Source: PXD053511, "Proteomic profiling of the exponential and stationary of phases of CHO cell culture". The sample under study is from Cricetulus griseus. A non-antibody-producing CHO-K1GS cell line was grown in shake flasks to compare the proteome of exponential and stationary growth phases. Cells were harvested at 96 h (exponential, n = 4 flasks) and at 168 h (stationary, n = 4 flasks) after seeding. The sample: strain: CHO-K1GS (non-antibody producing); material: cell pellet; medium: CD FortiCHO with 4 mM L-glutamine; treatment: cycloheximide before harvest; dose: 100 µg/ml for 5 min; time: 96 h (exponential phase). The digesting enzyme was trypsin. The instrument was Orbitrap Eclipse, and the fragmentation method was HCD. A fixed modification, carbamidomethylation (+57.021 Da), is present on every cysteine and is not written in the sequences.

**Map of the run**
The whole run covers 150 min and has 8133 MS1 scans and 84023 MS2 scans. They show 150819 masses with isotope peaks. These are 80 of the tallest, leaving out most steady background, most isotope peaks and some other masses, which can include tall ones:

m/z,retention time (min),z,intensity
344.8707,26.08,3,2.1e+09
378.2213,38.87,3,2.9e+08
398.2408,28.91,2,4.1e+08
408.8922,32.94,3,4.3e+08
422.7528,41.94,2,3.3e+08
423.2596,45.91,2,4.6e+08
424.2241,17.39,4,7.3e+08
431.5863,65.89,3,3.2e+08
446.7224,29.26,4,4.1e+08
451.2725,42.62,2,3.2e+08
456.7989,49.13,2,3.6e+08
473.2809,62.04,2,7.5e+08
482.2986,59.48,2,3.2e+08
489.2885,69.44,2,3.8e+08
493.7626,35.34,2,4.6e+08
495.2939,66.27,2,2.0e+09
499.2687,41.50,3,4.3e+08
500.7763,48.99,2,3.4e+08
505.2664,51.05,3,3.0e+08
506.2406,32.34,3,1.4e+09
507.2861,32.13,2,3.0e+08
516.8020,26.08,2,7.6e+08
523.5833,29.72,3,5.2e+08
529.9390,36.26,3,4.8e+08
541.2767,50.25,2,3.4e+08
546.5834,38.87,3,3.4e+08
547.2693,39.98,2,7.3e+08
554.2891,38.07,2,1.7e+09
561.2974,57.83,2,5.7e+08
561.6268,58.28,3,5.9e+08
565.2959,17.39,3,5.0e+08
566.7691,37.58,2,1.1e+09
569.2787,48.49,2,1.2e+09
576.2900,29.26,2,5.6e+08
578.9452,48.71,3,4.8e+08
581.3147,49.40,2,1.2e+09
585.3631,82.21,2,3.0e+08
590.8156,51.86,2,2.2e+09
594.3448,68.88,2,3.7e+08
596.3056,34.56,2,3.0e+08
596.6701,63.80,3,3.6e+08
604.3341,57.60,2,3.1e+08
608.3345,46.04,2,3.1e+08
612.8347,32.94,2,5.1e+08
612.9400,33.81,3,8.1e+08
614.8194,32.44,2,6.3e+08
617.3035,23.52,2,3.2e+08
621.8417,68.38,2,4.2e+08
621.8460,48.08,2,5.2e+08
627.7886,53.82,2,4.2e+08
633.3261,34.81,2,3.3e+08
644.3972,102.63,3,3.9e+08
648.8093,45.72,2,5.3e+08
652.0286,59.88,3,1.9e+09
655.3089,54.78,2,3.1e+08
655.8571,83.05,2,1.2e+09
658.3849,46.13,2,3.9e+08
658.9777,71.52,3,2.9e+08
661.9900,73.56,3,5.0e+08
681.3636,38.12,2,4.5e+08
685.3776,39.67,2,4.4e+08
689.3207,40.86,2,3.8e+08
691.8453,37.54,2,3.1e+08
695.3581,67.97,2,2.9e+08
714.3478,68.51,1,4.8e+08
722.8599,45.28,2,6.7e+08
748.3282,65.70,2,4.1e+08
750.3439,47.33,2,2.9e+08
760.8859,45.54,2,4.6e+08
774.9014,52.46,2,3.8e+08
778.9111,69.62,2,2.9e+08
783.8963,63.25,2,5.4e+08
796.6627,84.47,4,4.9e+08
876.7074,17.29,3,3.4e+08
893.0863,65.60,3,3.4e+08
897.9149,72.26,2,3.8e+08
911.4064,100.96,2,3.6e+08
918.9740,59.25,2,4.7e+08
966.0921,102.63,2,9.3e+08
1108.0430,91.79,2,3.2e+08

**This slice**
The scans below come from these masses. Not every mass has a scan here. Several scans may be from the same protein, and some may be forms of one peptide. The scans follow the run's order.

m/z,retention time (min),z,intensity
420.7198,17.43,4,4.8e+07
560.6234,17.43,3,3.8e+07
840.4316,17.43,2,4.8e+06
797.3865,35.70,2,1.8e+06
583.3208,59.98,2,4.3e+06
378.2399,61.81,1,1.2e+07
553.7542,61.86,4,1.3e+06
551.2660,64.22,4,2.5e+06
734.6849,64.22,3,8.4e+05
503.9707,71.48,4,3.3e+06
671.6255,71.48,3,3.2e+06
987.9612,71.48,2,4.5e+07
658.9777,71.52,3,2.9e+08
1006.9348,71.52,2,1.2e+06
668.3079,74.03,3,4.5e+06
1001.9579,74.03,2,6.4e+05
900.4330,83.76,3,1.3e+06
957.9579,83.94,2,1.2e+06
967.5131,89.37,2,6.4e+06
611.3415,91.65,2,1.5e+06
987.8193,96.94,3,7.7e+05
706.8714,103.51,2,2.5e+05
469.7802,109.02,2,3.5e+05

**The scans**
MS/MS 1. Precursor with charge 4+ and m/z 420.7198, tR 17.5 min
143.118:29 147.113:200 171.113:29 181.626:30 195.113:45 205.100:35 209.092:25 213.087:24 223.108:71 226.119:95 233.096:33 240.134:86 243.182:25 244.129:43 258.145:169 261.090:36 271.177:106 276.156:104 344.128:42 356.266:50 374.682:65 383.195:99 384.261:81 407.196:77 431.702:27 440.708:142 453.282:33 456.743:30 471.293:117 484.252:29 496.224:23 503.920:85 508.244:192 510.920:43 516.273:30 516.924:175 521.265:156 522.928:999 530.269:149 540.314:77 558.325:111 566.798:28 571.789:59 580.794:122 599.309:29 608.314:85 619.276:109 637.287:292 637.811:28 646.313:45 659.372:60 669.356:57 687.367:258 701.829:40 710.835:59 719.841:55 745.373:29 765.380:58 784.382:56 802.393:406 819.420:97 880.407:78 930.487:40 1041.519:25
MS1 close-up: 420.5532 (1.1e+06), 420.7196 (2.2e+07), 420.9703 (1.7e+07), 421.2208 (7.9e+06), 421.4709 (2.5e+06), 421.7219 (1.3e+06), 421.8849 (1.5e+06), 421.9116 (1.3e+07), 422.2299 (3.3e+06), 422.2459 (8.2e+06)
Proposed peptide: LGGK[Dimethyl]LSSEDKETMEK (fairly high, 85%); alternatively none of these (very low, 15%)
Identified fragments: y1 at 147.113, y2 at 276.156, y3 at 407.196, y4 at 508.244, y5 at 637.287, y6 at 765.380, y6(2+) at 383.195, y7 at 880.407, y7(2+) at 440.708, y13(3+) at 503.920, y14(3+) at 522.928, b2 at 171.113, b4 at 384.261, y2-H2O at 258.145, y5-H2O at 619.276, y6-NH3(2+) at 374.682, y7-H2O(2+) at 431.702, y8-H2O(2+) at 496.224, a2 at 143.118, a4 at 356.266, int. TM-CO at 205.100, int. TM at 233.096, int. DK at 244.129, int. ME at 261.090, int. GGK[Dimethyl] at 271.177

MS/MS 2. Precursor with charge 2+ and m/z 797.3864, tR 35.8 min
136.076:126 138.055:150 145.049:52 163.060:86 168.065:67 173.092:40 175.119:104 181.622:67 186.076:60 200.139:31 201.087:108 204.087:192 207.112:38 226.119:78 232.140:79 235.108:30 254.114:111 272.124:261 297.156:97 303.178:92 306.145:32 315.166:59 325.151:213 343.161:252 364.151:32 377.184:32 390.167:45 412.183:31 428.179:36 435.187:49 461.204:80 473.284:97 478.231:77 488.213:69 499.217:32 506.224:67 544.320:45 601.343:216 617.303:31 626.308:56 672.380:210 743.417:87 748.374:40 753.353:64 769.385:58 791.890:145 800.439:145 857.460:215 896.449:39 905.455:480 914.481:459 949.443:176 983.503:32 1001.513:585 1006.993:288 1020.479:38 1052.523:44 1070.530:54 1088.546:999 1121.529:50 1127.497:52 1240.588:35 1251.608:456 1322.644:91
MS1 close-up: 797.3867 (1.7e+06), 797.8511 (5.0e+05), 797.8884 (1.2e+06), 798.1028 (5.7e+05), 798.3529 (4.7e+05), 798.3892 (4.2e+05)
Proposed peptide: EAAAYSSGGGAAGAGLAGR (high, 99%)
Identified fragments: y1 at 175.119, y2 at 232.140, y3 at 303.178, y5 at 473.284, y6 at 544.320, y7 at 601.343, y8 at 672.380, y9 at 743.417, y10 at 800.439, y11 at 857.460, y12 at 914.481, y13 at 1001.513, y14 at 1088.546, y15 at 1251.608, y15(2+) at 626.308, y16 at 1322.644, b2 at 201.087, b3 at 272.124, b4 at 343.161, b5 at 506.224, y13-H2O at 983.503, y14-H2O at 1070.530, y15-H2O(2+) at 617.303, b3-H2O at 254.114, b4-H2O at 325.151, b5-H2O at 488.213, a2 at 173.092, a4 at 315.166, a5 at 478.231, int. AY-CO at 207.112, int. AY at 235.108, int. AAY at 306.145, int. AAAY at 377.184, immonium Y at 136.076

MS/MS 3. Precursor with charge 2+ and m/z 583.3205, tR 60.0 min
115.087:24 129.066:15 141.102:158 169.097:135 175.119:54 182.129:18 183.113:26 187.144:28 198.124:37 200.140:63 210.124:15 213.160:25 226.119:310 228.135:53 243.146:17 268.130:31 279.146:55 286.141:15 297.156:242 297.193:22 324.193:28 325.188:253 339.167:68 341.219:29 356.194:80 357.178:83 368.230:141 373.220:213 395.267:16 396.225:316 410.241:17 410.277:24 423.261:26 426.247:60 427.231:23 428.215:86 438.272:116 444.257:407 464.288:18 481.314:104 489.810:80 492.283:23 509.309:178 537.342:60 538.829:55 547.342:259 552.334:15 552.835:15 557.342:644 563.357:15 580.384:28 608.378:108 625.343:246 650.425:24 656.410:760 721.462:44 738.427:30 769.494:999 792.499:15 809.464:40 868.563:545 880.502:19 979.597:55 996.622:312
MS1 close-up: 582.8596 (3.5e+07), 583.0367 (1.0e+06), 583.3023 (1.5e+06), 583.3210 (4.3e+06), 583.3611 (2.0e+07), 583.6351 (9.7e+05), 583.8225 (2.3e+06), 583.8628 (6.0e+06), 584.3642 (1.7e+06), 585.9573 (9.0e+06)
Proposed peptide: [Acetyl]-AATAALPGPAAGR (fairly high, 90%)
Identified fragments: y1 at 175.119, y7 at 625.343, y8 at 738.427, y9 at 809.464, y10 at 880.502, b3 at 286.141, b4 at 357.178, b5 at 428.215, b3-H2O at 268.130, b4-H2O at 339.167
Probable co-eluting peptide: APQVLVLAPTR (2+), giving b2 at 169.097, b3 at 297.156, y3 at 373.220, b4 at 396.225, y4 at 444.257, b5 at 509.309, y5 at 557.342, b6 at 608.378, y6 at 656.410, b7 at 721.462, y7 at 769.494, b8 at 792.499, y8 at 868.563, y9 at 996.622

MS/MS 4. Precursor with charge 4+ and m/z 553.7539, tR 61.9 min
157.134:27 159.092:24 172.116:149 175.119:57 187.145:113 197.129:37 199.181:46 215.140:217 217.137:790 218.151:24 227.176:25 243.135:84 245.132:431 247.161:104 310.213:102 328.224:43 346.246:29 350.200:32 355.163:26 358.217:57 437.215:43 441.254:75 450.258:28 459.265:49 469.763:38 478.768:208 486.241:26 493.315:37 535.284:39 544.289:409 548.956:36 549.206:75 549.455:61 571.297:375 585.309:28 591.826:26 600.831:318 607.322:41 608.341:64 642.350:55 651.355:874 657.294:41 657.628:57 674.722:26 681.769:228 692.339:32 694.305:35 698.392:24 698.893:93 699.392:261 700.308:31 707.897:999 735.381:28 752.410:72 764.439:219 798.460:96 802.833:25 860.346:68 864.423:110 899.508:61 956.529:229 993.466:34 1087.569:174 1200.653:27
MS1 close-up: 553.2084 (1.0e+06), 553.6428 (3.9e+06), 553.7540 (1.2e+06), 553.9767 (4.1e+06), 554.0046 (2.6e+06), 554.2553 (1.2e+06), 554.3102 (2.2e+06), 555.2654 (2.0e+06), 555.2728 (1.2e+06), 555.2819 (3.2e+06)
Proposed peptide: IEWLESHQDADIEDFKAK with a calcium ion in place of two protons (+37.947 Da); the site is not settled (low, 40%); alternatively none of these (low, 60%)
Identified fragments: y2 at 218.151, y3 at 346.246, y4 at 493.315, y4(2+) at 247.161, y5 at 608.341, y16(3+) at 657.294, y17(3+) at 700.308, b2 at 243.135, b11(2+) at 681.769, b13(2+) at 802.833, b14(2+) at 860.346, a2 at 215.140, immonium W at 159.092, y16(3+) isotope at 657.628

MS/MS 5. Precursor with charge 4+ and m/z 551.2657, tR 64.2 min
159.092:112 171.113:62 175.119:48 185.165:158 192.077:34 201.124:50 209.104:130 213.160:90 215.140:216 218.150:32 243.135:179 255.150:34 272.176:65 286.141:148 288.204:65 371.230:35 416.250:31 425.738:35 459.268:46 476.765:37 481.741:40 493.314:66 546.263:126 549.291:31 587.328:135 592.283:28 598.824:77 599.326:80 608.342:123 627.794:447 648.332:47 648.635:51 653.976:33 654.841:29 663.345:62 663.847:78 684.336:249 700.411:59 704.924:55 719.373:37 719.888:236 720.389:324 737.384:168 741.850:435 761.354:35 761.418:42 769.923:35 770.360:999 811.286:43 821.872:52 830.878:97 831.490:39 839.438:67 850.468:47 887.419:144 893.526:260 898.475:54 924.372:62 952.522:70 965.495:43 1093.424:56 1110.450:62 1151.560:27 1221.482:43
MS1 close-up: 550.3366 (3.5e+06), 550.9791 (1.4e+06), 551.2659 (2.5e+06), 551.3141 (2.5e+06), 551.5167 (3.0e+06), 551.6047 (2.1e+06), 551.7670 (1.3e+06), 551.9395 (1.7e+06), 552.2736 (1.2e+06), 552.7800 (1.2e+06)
Proposed peptide: IEWLES[Formyl]HQDADIEDFKAK (fairly high, 85%); alternatively none of these (very low, 15%)
Identified fragments: y2 at 218.150, y4 at 493.314, y5 at 608.342, y6 at 737.384, y7 at 850.468, y7(2+) at 425.738, y8 at 965.495, y10 at 1151.560, y14(2+) at 830.878, y15(2+) at 887.419, y16(3+) at 653.976, b2 at 243.135, y2-NH3 at 201.124, y6-H2O at 719.373, y14-H2O(2+) at 821.872, a2 at 215.140, immonium W at 159.092

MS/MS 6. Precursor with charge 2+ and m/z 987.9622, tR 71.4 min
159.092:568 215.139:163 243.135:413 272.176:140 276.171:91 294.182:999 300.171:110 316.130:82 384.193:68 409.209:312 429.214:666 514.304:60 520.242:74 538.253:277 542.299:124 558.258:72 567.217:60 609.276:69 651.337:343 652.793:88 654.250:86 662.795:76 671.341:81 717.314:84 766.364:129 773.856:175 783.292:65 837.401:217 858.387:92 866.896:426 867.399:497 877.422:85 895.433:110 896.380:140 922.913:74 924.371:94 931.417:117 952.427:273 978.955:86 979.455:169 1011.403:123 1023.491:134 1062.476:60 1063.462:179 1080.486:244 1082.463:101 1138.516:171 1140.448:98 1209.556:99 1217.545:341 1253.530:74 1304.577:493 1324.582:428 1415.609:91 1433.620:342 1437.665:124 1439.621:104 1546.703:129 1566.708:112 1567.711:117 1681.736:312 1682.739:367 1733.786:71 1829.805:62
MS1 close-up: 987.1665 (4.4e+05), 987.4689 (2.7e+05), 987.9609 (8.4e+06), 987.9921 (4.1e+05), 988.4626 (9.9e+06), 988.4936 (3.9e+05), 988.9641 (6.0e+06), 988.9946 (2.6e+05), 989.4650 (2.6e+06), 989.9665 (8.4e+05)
Relative to scan 5, the neutral mass is about 227.12 Da lighter. Shared peaks include that scan's b2. Shifted by that mass, divided by the ion's charge: that scan's y14(2+) to 717.314 (y12(2+) here), y15(2+) to 773.856 (y13(2+) here).
Proposed peptide: IEWLESHQDADIEDFK (high, 99%)
Identified fragments: y2 at 294.182, y3 at 409.209, y4 at 538.253, y5 at 651.337, y6 at 766.364, y7 at 837.401, y8 at 952.427, y9 at 1080.486, y10 at 1217.545, y10(2+) at 609.276, y11 at 1304.577, y11(2+) at 652.793, y12 at 1433.620, y12(2+) at 717.314, y13 at 1546.703, y13(2+) at 773.856, y14(2+) at 866.896, y15(2+) at 931.417, b2 at 243.135, b3 at 429.214, b4 at 542.299, b5 at 671.341, b7 at 895.433, b8 at 1023.491, b9 at 1138.516, b10 at 1209.556, b11 at 1324.582, b11(2+) at 662.795, b12 at 1437.665, b13 at 1566.708, b14 at 1681.736, y2-H2O at 276.171, y4-H2O at 520.242, y9-H2O at 1062.476, y9-NH3 at 1063.462, y12-H2O at 1415.609, y14-NH3(2+) at 858.387, b7-H2O at 877.422, a2 at 215.139, a4 at 514.304, parent-H2O(2+) at 978.955, parent-NH3(2+) at 979.455, int. WL-CO at 272.176, int. WL at 300.171, int. EW at 316.130, int. EWLE at 558.258, immonium W at 159.092, y14(2+) isotope at 867.399, b13 isotope at 1567.711, b14 isotope at 1682.739

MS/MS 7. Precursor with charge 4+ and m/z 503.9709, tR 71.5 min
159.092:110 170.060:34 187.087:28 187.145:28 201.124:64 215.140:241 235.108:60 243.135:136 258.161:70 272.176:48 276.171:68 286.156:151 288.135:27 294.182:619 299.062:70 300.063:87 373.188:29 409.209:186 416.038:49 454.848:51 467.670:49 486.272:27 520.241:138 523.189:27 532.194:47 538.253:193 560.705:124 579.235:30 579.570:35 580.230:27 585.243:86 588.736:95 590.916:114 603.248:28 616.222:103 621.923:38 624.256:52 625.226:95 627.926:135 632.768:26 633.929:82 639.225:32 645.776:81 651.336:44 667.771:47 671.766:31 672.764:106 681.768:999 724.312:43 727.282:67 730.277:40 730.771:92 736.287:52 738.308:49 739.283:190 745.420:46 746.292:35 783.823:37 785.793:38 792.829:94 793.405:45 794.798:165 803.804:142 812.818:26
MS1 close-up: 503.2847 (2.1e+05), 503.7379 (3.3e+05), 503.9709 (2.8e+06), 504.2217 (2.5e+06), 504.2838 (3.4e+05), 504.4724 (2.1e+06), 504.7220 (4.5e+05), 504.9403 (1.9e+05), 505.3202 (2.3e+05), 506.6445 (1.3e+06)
Compared with scan 6, this peptide measures about 37.94 Da heavier. Recurring here: that scan's b2, y2, y3, y4 and y5. Moved by the same mass, divided by the ion's charge: that scan's b11(2+) to 681.768, y11(2+) to 671.766, y12(2+) to 736.287, y13(2+) to 792.829.
Proposed peptide: IEWLESHQDADIEDFK plus a calcium ion in place of two protons (+37.947 Da), site not determined (fairly high, 90%)
Identified fragments: y2 at 294.182, y3 at 409.209, y4 at 538.253, y5 at 651.336, y11(2+) at 671.766, y12(2+) at 736.287, y13(2+) at 792.829, y14(3+) at 590.916, y15(3+) at 633.929, b2 at 243.135, b9(2+) at 588.736, b10(2+) at 624.256, b11(2+) at 681.768, b12(2+) at 738.308, y2-H2O at 276.171, y4-H2O at 520.241, y12-H2O(2+) at 727.282, y13-H2O(2+) at 783.823, b11-H2O(2+) at 672.764, a2 at 215.140, immonium W at 159.092

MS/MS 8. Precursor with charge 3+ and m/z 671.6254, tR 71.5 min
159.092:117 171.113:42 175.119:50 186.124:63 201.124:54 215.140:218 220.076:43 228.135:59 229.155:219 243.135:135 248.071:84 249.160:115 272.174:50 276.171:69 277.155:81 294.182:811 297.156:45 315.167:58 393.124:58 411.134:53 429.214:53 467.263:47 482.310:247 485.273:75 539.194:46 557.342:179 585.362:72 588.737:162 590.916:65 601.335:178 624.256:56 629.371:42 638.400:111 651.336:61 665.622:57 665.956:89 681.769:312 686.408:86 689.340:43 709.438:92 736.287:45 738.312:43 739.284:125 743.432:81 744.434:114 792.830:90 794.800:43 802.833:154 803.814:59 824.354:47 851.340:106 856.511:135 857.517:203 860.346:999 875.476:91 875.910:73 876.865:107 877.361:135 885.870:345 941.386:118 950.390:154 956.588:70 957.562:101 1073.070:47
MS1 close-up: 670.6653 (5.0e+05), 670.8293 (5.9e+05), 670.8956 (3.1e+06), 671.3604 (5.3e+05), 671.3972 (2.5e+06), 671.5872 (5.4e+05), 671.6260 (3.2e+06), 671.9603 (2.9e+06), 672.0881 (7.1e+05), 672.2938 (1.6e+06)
The same neutral mass as scan 7, at another charge and at about the same time. A modification may sit on another residue here, which would move the fragments between the two sites. Shared peaks include scan 7's b10(2+), b11(2+), b12(2+), y2, y5, y12(2+), y13(2+) and y14(3+).
Proposed peptide: IEWLESHQDADIEDFK + a calcium ion in place of two protons (+37.947 Da) (site open) (fairly high, 90%)
Identified fragments: y2 at 294.182, y5 at 651.336, y12(2+) at 736.287, y13(2+) at 792.830, y14(2+) at 885.870, y14(3+) at 590.916, y15(2+) at 950.390, b2 at 243.135, b3 at 429.214, b9(2+) at 588.737, b10(2+) at 624.256, b11(2+) at 681.769, b12(2+) at 738.312, b13(2+) at 802.833, b14(2+) at 860.346, y2-H2O at 276.171, y2-NH3 at 277.155, y14-H2O(2+) at 876.865, y14-NH3(2+) at 877.361, y15-H2O(2+) at 941.386, b14-H2O(2+) at 851.340, a2 at 215.140, parent-H2O(3+) at 665.622, parent-NH3(3+) at 665.956, immonium W at 159.092

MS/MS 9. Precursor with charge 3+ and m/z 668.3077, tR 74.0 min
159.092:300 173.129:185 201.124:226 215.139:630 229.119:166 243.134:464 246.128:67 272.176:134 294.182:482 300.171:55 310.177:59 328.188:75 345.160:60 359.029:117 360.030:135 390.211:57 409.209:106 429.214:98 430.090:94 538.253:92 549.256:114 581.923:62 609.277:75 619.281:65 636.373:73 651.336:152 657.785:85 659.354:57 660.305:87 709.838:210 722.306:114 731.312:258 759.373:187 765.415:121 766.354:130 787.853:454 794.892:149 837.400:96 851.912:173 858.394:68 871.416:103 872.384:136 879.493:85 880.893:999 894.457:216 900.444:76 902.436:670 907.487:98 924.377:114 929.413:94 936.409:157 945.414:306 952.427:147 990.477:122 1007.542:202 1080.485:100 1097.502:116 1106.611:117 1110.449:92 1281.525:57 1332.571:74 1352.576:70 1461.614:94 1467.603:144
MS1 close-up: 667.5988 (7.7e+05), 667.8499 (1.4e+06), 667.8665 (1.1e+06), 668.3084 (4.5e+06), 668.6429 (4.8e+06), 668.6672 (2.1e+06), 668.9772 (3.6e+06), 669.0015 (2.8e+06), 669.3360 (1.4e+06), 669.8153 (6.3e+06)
Against scan 6, this peptide measures about 27.99 Da heavier. Shared peaks include scan 6's y2, y3, y4, y5, y7, y8, y9 and y10(2+). Shifted by that mass, divided by the ion's charge: that scan's b11 to 1352.576, y11 to 1332.571, y12 to 1461.614, y12(2+) to 731.312, y13(2+) to 787.853.
Proposed peptide: IEWLES[Formyl]HQDADIEDFK (fairly high, 90%)
Identified fragments: y2 at 294.182, y3 at 409.209, y4 at 538.253, y5 at 651.336, y7 at 837.400, y8 at 952.427, y9 at 1080.485, y10(2+) at 609.277, y11 at 1332.571, y12 at 1461.614, y12(2+) at 731.312, y13(2+) at 787.853, y14(2+) at 880.893, y15(2+) at 945.414, b2 at 243.134, b3 at 429.214, b10(2+) at 619.281, b11 at 1352.576, y11-H2O(2+) at 657.785, y12-H2O(2+) at 722.306, y14-NH3(2+) at 872.384, y15-H2O(2+) at 936.409, a2 at 215.139, int. DI-CO at 201.124, int. DI at 229.119, int. WL-CO at 272.176, int. WL at 300.171, immonium W at 159.092

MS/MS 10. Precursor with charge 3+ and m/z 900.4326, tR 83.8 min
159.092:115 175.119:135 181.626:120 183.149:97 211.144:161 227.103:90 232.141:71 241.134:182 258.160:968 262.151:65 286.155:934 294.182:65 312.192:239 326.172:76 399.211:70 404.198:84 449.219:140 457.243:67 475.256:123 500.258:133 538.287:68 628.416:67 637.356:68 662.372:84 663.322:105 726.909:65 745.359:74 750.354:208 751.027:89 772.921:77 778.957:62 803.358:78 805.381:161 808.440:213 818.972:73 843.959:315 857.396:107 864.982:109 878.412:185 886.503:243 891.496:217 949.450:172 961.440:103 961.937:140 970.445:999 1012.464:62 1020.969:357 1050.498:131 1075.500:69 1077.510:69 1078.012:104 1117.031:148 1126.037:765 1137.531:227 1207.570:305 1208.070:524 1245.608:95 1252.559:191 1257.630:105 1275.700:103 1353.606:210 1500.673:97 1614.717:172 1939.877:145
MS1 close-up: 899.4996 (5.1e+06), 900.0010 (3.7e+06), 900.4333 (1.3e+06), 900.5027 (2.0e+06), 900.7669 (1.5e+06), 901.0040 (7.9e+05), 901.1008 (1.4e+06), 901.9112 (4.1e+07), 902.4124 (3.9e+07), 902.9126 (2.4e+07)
Proposed peptide: WVYPLTPEVNFTDSTAQSYTHSR (high, 99%)
Identified fragments: y1 at 175.119, y2 at 262.151, y3 at 399.211, y4 at 500.258, y5 at 663.322, y6 at 750.354, y7 at 878.412, y8 at 949.450, y9 at 1050.498, y10 at 1137.531, y11 at 1252.559, y12 at 1353.606, y13 at 1500.673, y14 at 1614.717, y15(2+) at 857.396, y17 at 1939.877, y17(2+) at 970.445, y18(2+) at 1020.969, y19(2+) at 1077.510, y20(2+) at 1126.037, y20(3+) at 751.027, y21(2+) at 1207.570, y21(3+) at 805.381, b2 at 286.155, b3 at 449.219, y17-H2O(2+) at 961.440, y17-NH3(2+) at 961.937, y18-NH3(2+) at 1012.464, y20-H2O(2+) at 1117.031, a2 at 258.160, int. PL-CO at 183.149, int. PL at 211.144, int. PE at 227.103, int. PLT-H2O at 294.182, int. PLT at 312.192, int. PEV at 326.172, int. YPLT at 475.256, int. PLTPE at 538.287, int. PLTPEV at 637.356, immonium W at 159.092, y19(2+) isotope at 1078.012, y21(2+) isotope at 1208.070

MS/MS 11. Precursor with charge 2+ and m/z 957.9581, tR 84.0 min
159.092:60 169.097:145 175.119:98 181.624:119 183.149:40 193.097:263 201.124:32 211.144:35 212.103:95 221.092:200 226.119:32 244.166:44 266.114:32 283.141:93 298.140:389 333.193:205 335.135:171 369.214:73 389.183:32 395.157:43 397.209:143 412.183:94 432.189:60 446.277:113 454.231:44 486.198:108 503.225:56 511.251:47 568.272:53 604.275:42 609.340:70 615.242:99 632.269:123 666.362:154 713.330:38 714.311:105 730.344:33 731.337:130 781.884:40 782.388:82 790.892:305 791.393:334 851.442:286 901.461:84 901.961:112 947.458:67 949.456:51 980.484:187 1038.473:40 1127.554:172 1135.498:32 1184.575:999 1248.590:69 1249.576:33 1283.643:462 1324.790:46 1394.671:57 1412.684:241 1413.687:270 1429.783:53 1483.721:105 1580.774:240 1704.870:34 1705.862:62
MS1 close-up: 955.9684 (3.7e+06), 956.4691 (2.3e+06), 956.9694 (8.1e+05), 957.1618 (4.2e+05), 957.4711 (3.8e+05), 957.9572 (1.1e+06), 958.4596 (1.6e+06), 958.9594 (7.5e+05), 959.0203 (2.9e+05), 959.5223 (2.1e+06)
Proposed peptide: GYNPAEVGFEGQGYLWK (high, 99%)
Identified fragments: y2 at 333.193, y3 at 446.277, y4 at 609.340, y5 at 666.362, y7 at 851.442, y8 at 980.484, y9 at 1127.554, y10 at 1184.575, y11 at 1283.643, y12 at 1412.684, y13 at 1483.721, y14 at 1580.774, y14(2+) at 790.892, b2 at 221.092, b3 at 335.135, b4 at 432.189, b5 at 503.225, b6 at 632.269, b7 at 731.337, y12-H2O at 1394.671, y14-H2O(2+) at 781.884, b5-NH3 at 486.198, b6-NH3 at 615.242, b7-H2O at 713.330, b7-NH3 at 714.311, a2 at 193.097, a6 at 604.275, int. PA at 169.097, int. NP at 212.103, int. NPA at 283.141, int. PAE at 298.140, int. PAEV at 397.209, int. NPAE at 412.183, int. PAEVG at 454.231, immonium W at 159.092, y14(2+) isotope at 791.393, y12 isotope at 1413.687

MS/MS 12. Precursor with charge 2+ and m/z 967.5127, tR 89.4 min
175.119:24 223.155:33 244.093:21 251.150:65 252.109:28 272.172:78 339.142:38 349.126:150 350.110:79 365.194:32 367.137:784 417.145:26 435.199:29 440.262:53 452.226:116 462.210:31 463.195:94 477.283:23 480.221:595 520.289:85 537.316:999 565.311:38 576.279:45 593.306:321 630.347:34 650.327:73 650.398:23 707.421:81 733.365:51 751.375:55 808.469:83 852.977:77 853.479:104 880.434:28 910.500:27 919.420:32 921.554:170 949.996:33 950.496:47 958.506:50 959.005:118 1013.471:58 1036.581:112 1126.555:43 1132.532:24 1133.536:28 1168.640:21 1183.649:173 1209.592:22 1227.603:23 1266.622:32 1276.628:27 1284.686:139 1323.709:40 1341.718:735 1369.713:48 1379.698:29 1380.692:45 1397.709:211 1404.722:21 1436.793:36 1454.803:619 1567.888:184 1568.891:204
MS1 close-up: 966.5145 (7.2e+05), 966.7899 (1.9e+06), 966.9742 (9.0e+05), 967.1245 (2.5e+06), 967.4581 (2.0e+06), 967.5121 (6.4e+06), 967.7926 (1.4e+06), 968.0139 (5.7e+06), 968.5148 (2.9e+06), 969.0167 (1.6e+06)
Proposed peptide: DNHLLGTFDLTGIPPAPR (high, 99%)
Identified fragments: y1 at 175.119, y2 at 272.172, y4 at 440.262, y5 at 537.316, y6 at 650.398, y7 at 707.421, y8 at 808.469, y9 at 921.554, y10 at 1036.581, y11 at 1183.649, y12 at 1284.686, y13 at 1341.718, y14 at 1454.803, y15 at 1567.888, y16(2+) at 852.977, b3 at 367.137, b4 at 480.221, b5 at 593.306, b6 at 650.327, b7 at 751.375, b9 at 1013.471, b10 at 1126.555, b11 at 1227.603, b13 at 1397.709, y5-NH3 at 520.289, y13-H2O at 1323.709, y14-H2O at 1436.793, b3-H2O at 349.126, b3-NH3 at 350.110, b4-H2O at 462.210, b4-NH3 at 463.195, b5-NH3 at 576.279, b7-H2O at 733.365, b8-H2O at 880.434, b11-H2O at 1209.592, b12-H2O at 1266.622, b13-H2O at 1379.698, b13-NH3 at 1380.692, a3 at 339.142, a4 at 452.226, a5 at 565.311, a13 at 1369.713, parent-H2O(2+) at 958.506, parent-NH3(2+) at 959.005, int. HL-CO at 223.155, int. HL at 251.150, int. NH at 252.109, int. NHL at 365.194, y16(2+) isotope at 853.479, y15 isotope at 1568.891

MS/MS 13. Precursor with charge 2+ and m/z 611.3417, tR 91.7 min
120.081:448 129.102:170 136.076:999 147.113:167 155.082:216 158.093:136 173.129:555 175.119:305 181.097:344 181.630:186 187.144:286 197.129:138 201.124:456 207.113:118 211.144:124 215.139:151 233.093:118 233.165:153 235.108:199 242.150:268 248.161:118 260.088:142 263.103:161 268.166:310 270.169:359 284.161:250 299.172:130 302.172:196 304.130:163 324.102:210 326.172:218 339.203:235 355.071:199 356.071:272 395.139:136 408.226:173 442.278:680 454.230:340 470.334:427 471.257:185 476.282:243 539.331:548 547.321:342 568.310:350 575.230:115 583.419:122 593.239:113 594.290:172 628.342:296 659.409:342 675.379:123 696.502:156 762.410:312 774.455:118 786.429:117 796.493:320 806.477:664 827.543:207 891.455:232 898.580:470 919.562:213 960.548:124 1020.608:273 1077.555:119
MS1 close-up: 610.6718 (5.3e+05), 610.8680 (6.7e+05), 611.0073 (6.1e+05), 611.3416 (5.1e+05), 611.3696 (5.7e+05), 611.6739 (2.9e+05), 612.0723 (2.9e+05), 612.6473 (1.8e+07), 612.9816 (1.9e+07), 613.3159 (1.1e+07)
Proposed peptide: YCAMLLPLLK (high, 99%)
Identified fragments: y1 at 147.113, y4 at 470.334, y5 at 583.419, y6 at 696.502, y7 at 827.543, y8 at 898.580, b2 at 324.102, b3 at 395.139, y1-H2O at 129.102, immonium Y at 136.076
Probable co-eluting peptide: SLTLFGQLLTK (2+), giving b2 at 201.124, y2 at 248.161, b3 at 302.172, y6 at 659.409, y7 at 806.477, y8 at 919.562, y9 at 1020.608

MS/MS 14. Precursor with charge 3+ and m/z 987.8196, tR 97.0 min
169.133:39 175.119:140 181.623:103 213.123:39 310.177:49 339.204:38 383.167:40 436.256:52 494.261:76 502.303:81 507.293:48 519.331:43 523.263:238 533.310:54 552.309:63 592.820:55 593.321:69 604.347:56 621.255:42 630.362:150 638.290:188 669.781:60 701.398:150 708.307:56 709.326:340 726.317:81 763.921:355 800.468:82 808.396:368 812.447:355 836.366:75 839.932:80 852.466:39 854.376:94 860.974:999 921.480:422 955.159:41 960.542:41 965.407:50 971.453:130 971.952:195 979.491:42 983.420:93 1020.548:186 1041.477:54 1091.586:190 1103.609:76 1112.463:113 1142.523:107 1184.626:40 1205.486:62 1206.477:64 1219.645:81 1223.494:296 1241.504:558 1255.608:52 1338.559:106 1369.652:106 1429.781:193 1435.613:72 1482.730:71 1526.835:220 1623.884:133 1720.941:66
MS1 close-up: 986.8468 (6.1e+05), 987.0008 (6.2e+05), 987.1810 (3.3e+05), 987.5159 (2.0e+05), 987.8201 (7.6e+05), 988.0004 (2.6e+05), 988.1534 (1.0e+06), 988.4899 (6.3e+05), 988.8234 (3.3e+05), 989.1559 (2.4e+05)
Proposed peptide: GGGPGGGGTQGAEEEPPPPLQAVLVADSFNR (high, 99%)
Identified fragments: y1 at 175.119, y4 at 523.263, y5 at 638.290, y6 at 709.326, y7 at 808.396, y8 at 921.480, y9 at 1020.548, y10 at 1091.586, y11 at 1219.645, y13 at 1429.781, y14 at 1526.835, y14(2+) at 763.921, y15 at 1623.884, y15(2+) at 812.447, y16 at 1720.941, y16(2+) at 860.974, b6 at 383.167, b10 at 726.317, b12 at 854.376, b13 at 983.420, b14 at 1112.463, b15 at 1241.504, b16 at 1338.559, b17 at 1435.613, y16-NH3(2+) at 852.466, b10-H2O at 708.307, b12-H2O at 836.366, b13-H2O at 965.407, b15-H2O at 1223.494, int. PLQ at 339.204, int. PPLQ at 436.256, int. PPPPL at 502.303, int. PPLQA at 507.293, int. PPPLQ at 533.310, int. PPPLQA at 604.347, int. PPPPLQ at 630.362

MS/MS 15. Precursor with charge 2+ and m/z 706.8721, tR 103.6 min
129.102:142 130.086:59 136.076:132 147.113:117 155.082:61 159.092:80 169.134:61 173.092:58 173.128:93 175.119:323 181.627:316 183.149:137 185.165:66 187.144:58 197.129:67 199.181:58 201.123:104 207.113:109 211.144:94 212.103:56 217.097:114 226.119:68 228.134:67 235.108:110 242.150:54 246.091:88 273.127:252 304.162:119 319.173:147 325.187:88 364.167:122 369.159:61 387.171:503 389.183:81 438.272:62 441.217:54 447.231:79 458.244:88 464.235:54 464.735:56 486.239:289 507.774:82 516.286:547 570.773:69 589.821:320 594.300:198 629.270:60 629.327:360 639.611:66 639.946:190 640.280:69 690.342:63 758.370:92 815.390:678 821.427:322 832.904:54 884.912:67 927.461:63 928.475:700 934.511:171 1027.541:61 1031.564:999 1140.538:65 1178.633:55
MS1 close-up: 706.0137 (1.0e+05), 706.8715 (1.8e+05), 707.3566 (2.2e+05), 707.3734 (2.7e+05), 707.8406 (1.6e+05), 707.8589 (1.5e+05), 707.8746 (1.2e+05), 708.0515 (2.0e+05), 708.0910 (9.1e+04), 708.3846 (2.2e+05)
Proposed peptide: FSFPLNLFQGSR (high, 99%)
Identified fragments: y1 at 175.119, y3 at 319.173, y4 at 447.231, y5 at 594.300, y7 at 821.427, y8 at 934.511, y9 at 1031.564, y9(2+) at 516.286, y10 at 1178.633, y10(2+) at 589.821, b2 at 235.108, y9-NH3(2+) at 507.774, b2-H2O at 217.097, b3-H2O at 364.167, a2 at 207.113, int. PLN at 325.187, int. PLNL at 438.272

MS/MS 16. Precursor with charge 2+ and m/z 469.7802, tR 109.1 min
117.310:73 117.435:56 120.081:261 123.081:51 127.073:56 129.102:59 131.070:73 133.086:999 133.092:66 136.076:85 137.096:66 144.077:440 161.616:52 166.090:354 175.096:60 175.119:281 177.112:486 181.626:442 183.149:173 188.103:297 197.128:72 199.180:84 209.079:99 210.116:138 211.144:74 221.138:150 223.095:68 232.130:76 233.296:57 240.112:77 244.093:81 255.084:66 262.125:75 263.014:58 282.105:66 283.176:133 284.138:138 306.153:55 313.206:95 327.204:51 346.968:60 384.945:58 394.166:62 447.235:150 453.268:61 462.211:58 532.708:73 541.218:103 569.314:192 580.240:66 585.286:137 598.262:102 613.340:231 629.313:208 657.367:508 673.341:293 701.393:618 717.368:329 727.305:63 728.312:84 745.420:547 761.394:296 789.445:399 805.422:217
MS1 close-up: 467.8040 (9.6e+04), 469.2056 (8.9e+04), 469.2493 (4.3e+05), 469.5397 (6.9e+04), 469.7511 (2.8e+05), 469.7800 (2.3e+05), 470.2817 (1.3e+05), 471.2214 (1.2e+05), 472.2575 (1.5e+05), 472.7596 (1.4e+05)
Proposed peptide: none found

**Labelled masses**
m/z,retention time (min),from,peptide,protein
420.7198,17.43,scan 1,LGGK[Dimethyl]LSSEDKETMEK,HSPA5
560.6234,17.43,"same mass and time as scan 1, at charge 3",LGGK[Dimethyl]LSSEDKETMEK,HSPA5
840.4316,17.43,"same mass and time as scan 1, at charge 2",LGGK[Dimethyl]LSSEDKETMEK,HSPA5
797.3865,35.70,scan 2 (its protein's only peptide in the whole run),EAAAYSSGGGAAGAGLAGR,Transcription factor GATA-4 (A0A8C2LNZ2) (rests on one peptide)
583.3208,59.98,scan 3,[Acetyl]-AATAALPGPAAGR,Translation initiation factor eIF2B subunit epsilon (A0A8C2LPW1)
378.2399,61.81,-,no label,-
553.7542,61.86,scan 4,IEWLESHQDADIEDFKAK with a calcium ion in place of two protons (+37.947 Da) (unlocalised) (only a guess),"HSPA5, if the peptide is right"
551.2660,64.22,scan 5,IEWLES[Formyl]HQDADIEDFKAK,HSPA5
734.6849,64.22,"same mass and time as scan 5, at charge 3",IEWLES[Formyl]HQDADIEDFKAK,HSPA5
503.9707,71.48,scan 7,"IEWLESHQDADIEDFK plus a calcium ion in place of two protons (+37.947 Da), site not determined",HSPA5
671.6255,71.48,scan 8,"IEWLESHQDADIEDFK and a calcium ion in place of two protons (+37.947 Da), position not fixed by the fragments",HSPA5
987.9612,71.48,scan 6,IEWLESHQDADIEDFK,HSPA5
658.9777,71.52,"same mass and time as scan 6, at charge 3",IEWLESHQDADIEDFK,HSPA5
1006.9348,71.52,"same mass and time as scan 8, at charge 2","IEWLESHQDADIEDFK, carrying a calcium ion in place of two protons (+37.947 Da) at an undetermined site",HSPA5
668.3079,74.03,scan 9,IEWLES[Formyl]HQDADIEDFK,HSPA5
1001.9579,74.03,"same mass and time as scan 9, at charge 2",IEWLES[Formyl]HQDADIEDFK,HSPA5
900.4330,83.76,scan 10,WVYPLTPEVNFTDSTAQSYTHSR,Translation initiation factor eIF2B subunit epsilon (A0A8C2LPW1)
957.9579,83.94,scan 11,GYNPAEVGFEGQGYLWK,Translation initiation factor eIF2B subunit epsilon (A0A8C2LPW1)
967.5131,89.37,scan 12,DNHLLGTFDLTGIPPAPR,HSPA5
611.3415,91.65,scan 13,YCAMLLPLLK,Translation initiation factor eIF2B subunit epsilon (A0A8C2LPW1)
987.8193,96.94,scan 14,GGGPGGGGTQGAEEEPPPPLQAVLVADSFNR,Translation initiation factor eIF2B subunit epsilon (A0A8C2LPW1)
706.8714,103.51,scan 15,FSFPLNLFQGSR,Translation initiation factor eIF2B subunit epsilon (A0A8C2LPW1)
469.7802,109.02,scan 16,no label,-

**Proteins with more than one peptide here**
- Scans 1, 5, 6, 7, 8, 9 and 12: 4 peptides of Endoplasmic reticulum chaperone BiP (HSPA5, G3I8R9). These scans cover residues 475-492, 582-596 and 602-619 of its 654 residues. Scan 4 may belong here too.
- Scans 3, 10, 11, 13, 14 and 15: 6 peptides of Translation initiation factor eIF2B subunit epsilon (A0A8C2LPW1). These scans cover residues 3-15, 20-50, 220-231, 313-335, 478-494 and 613-622 of its 717 residues.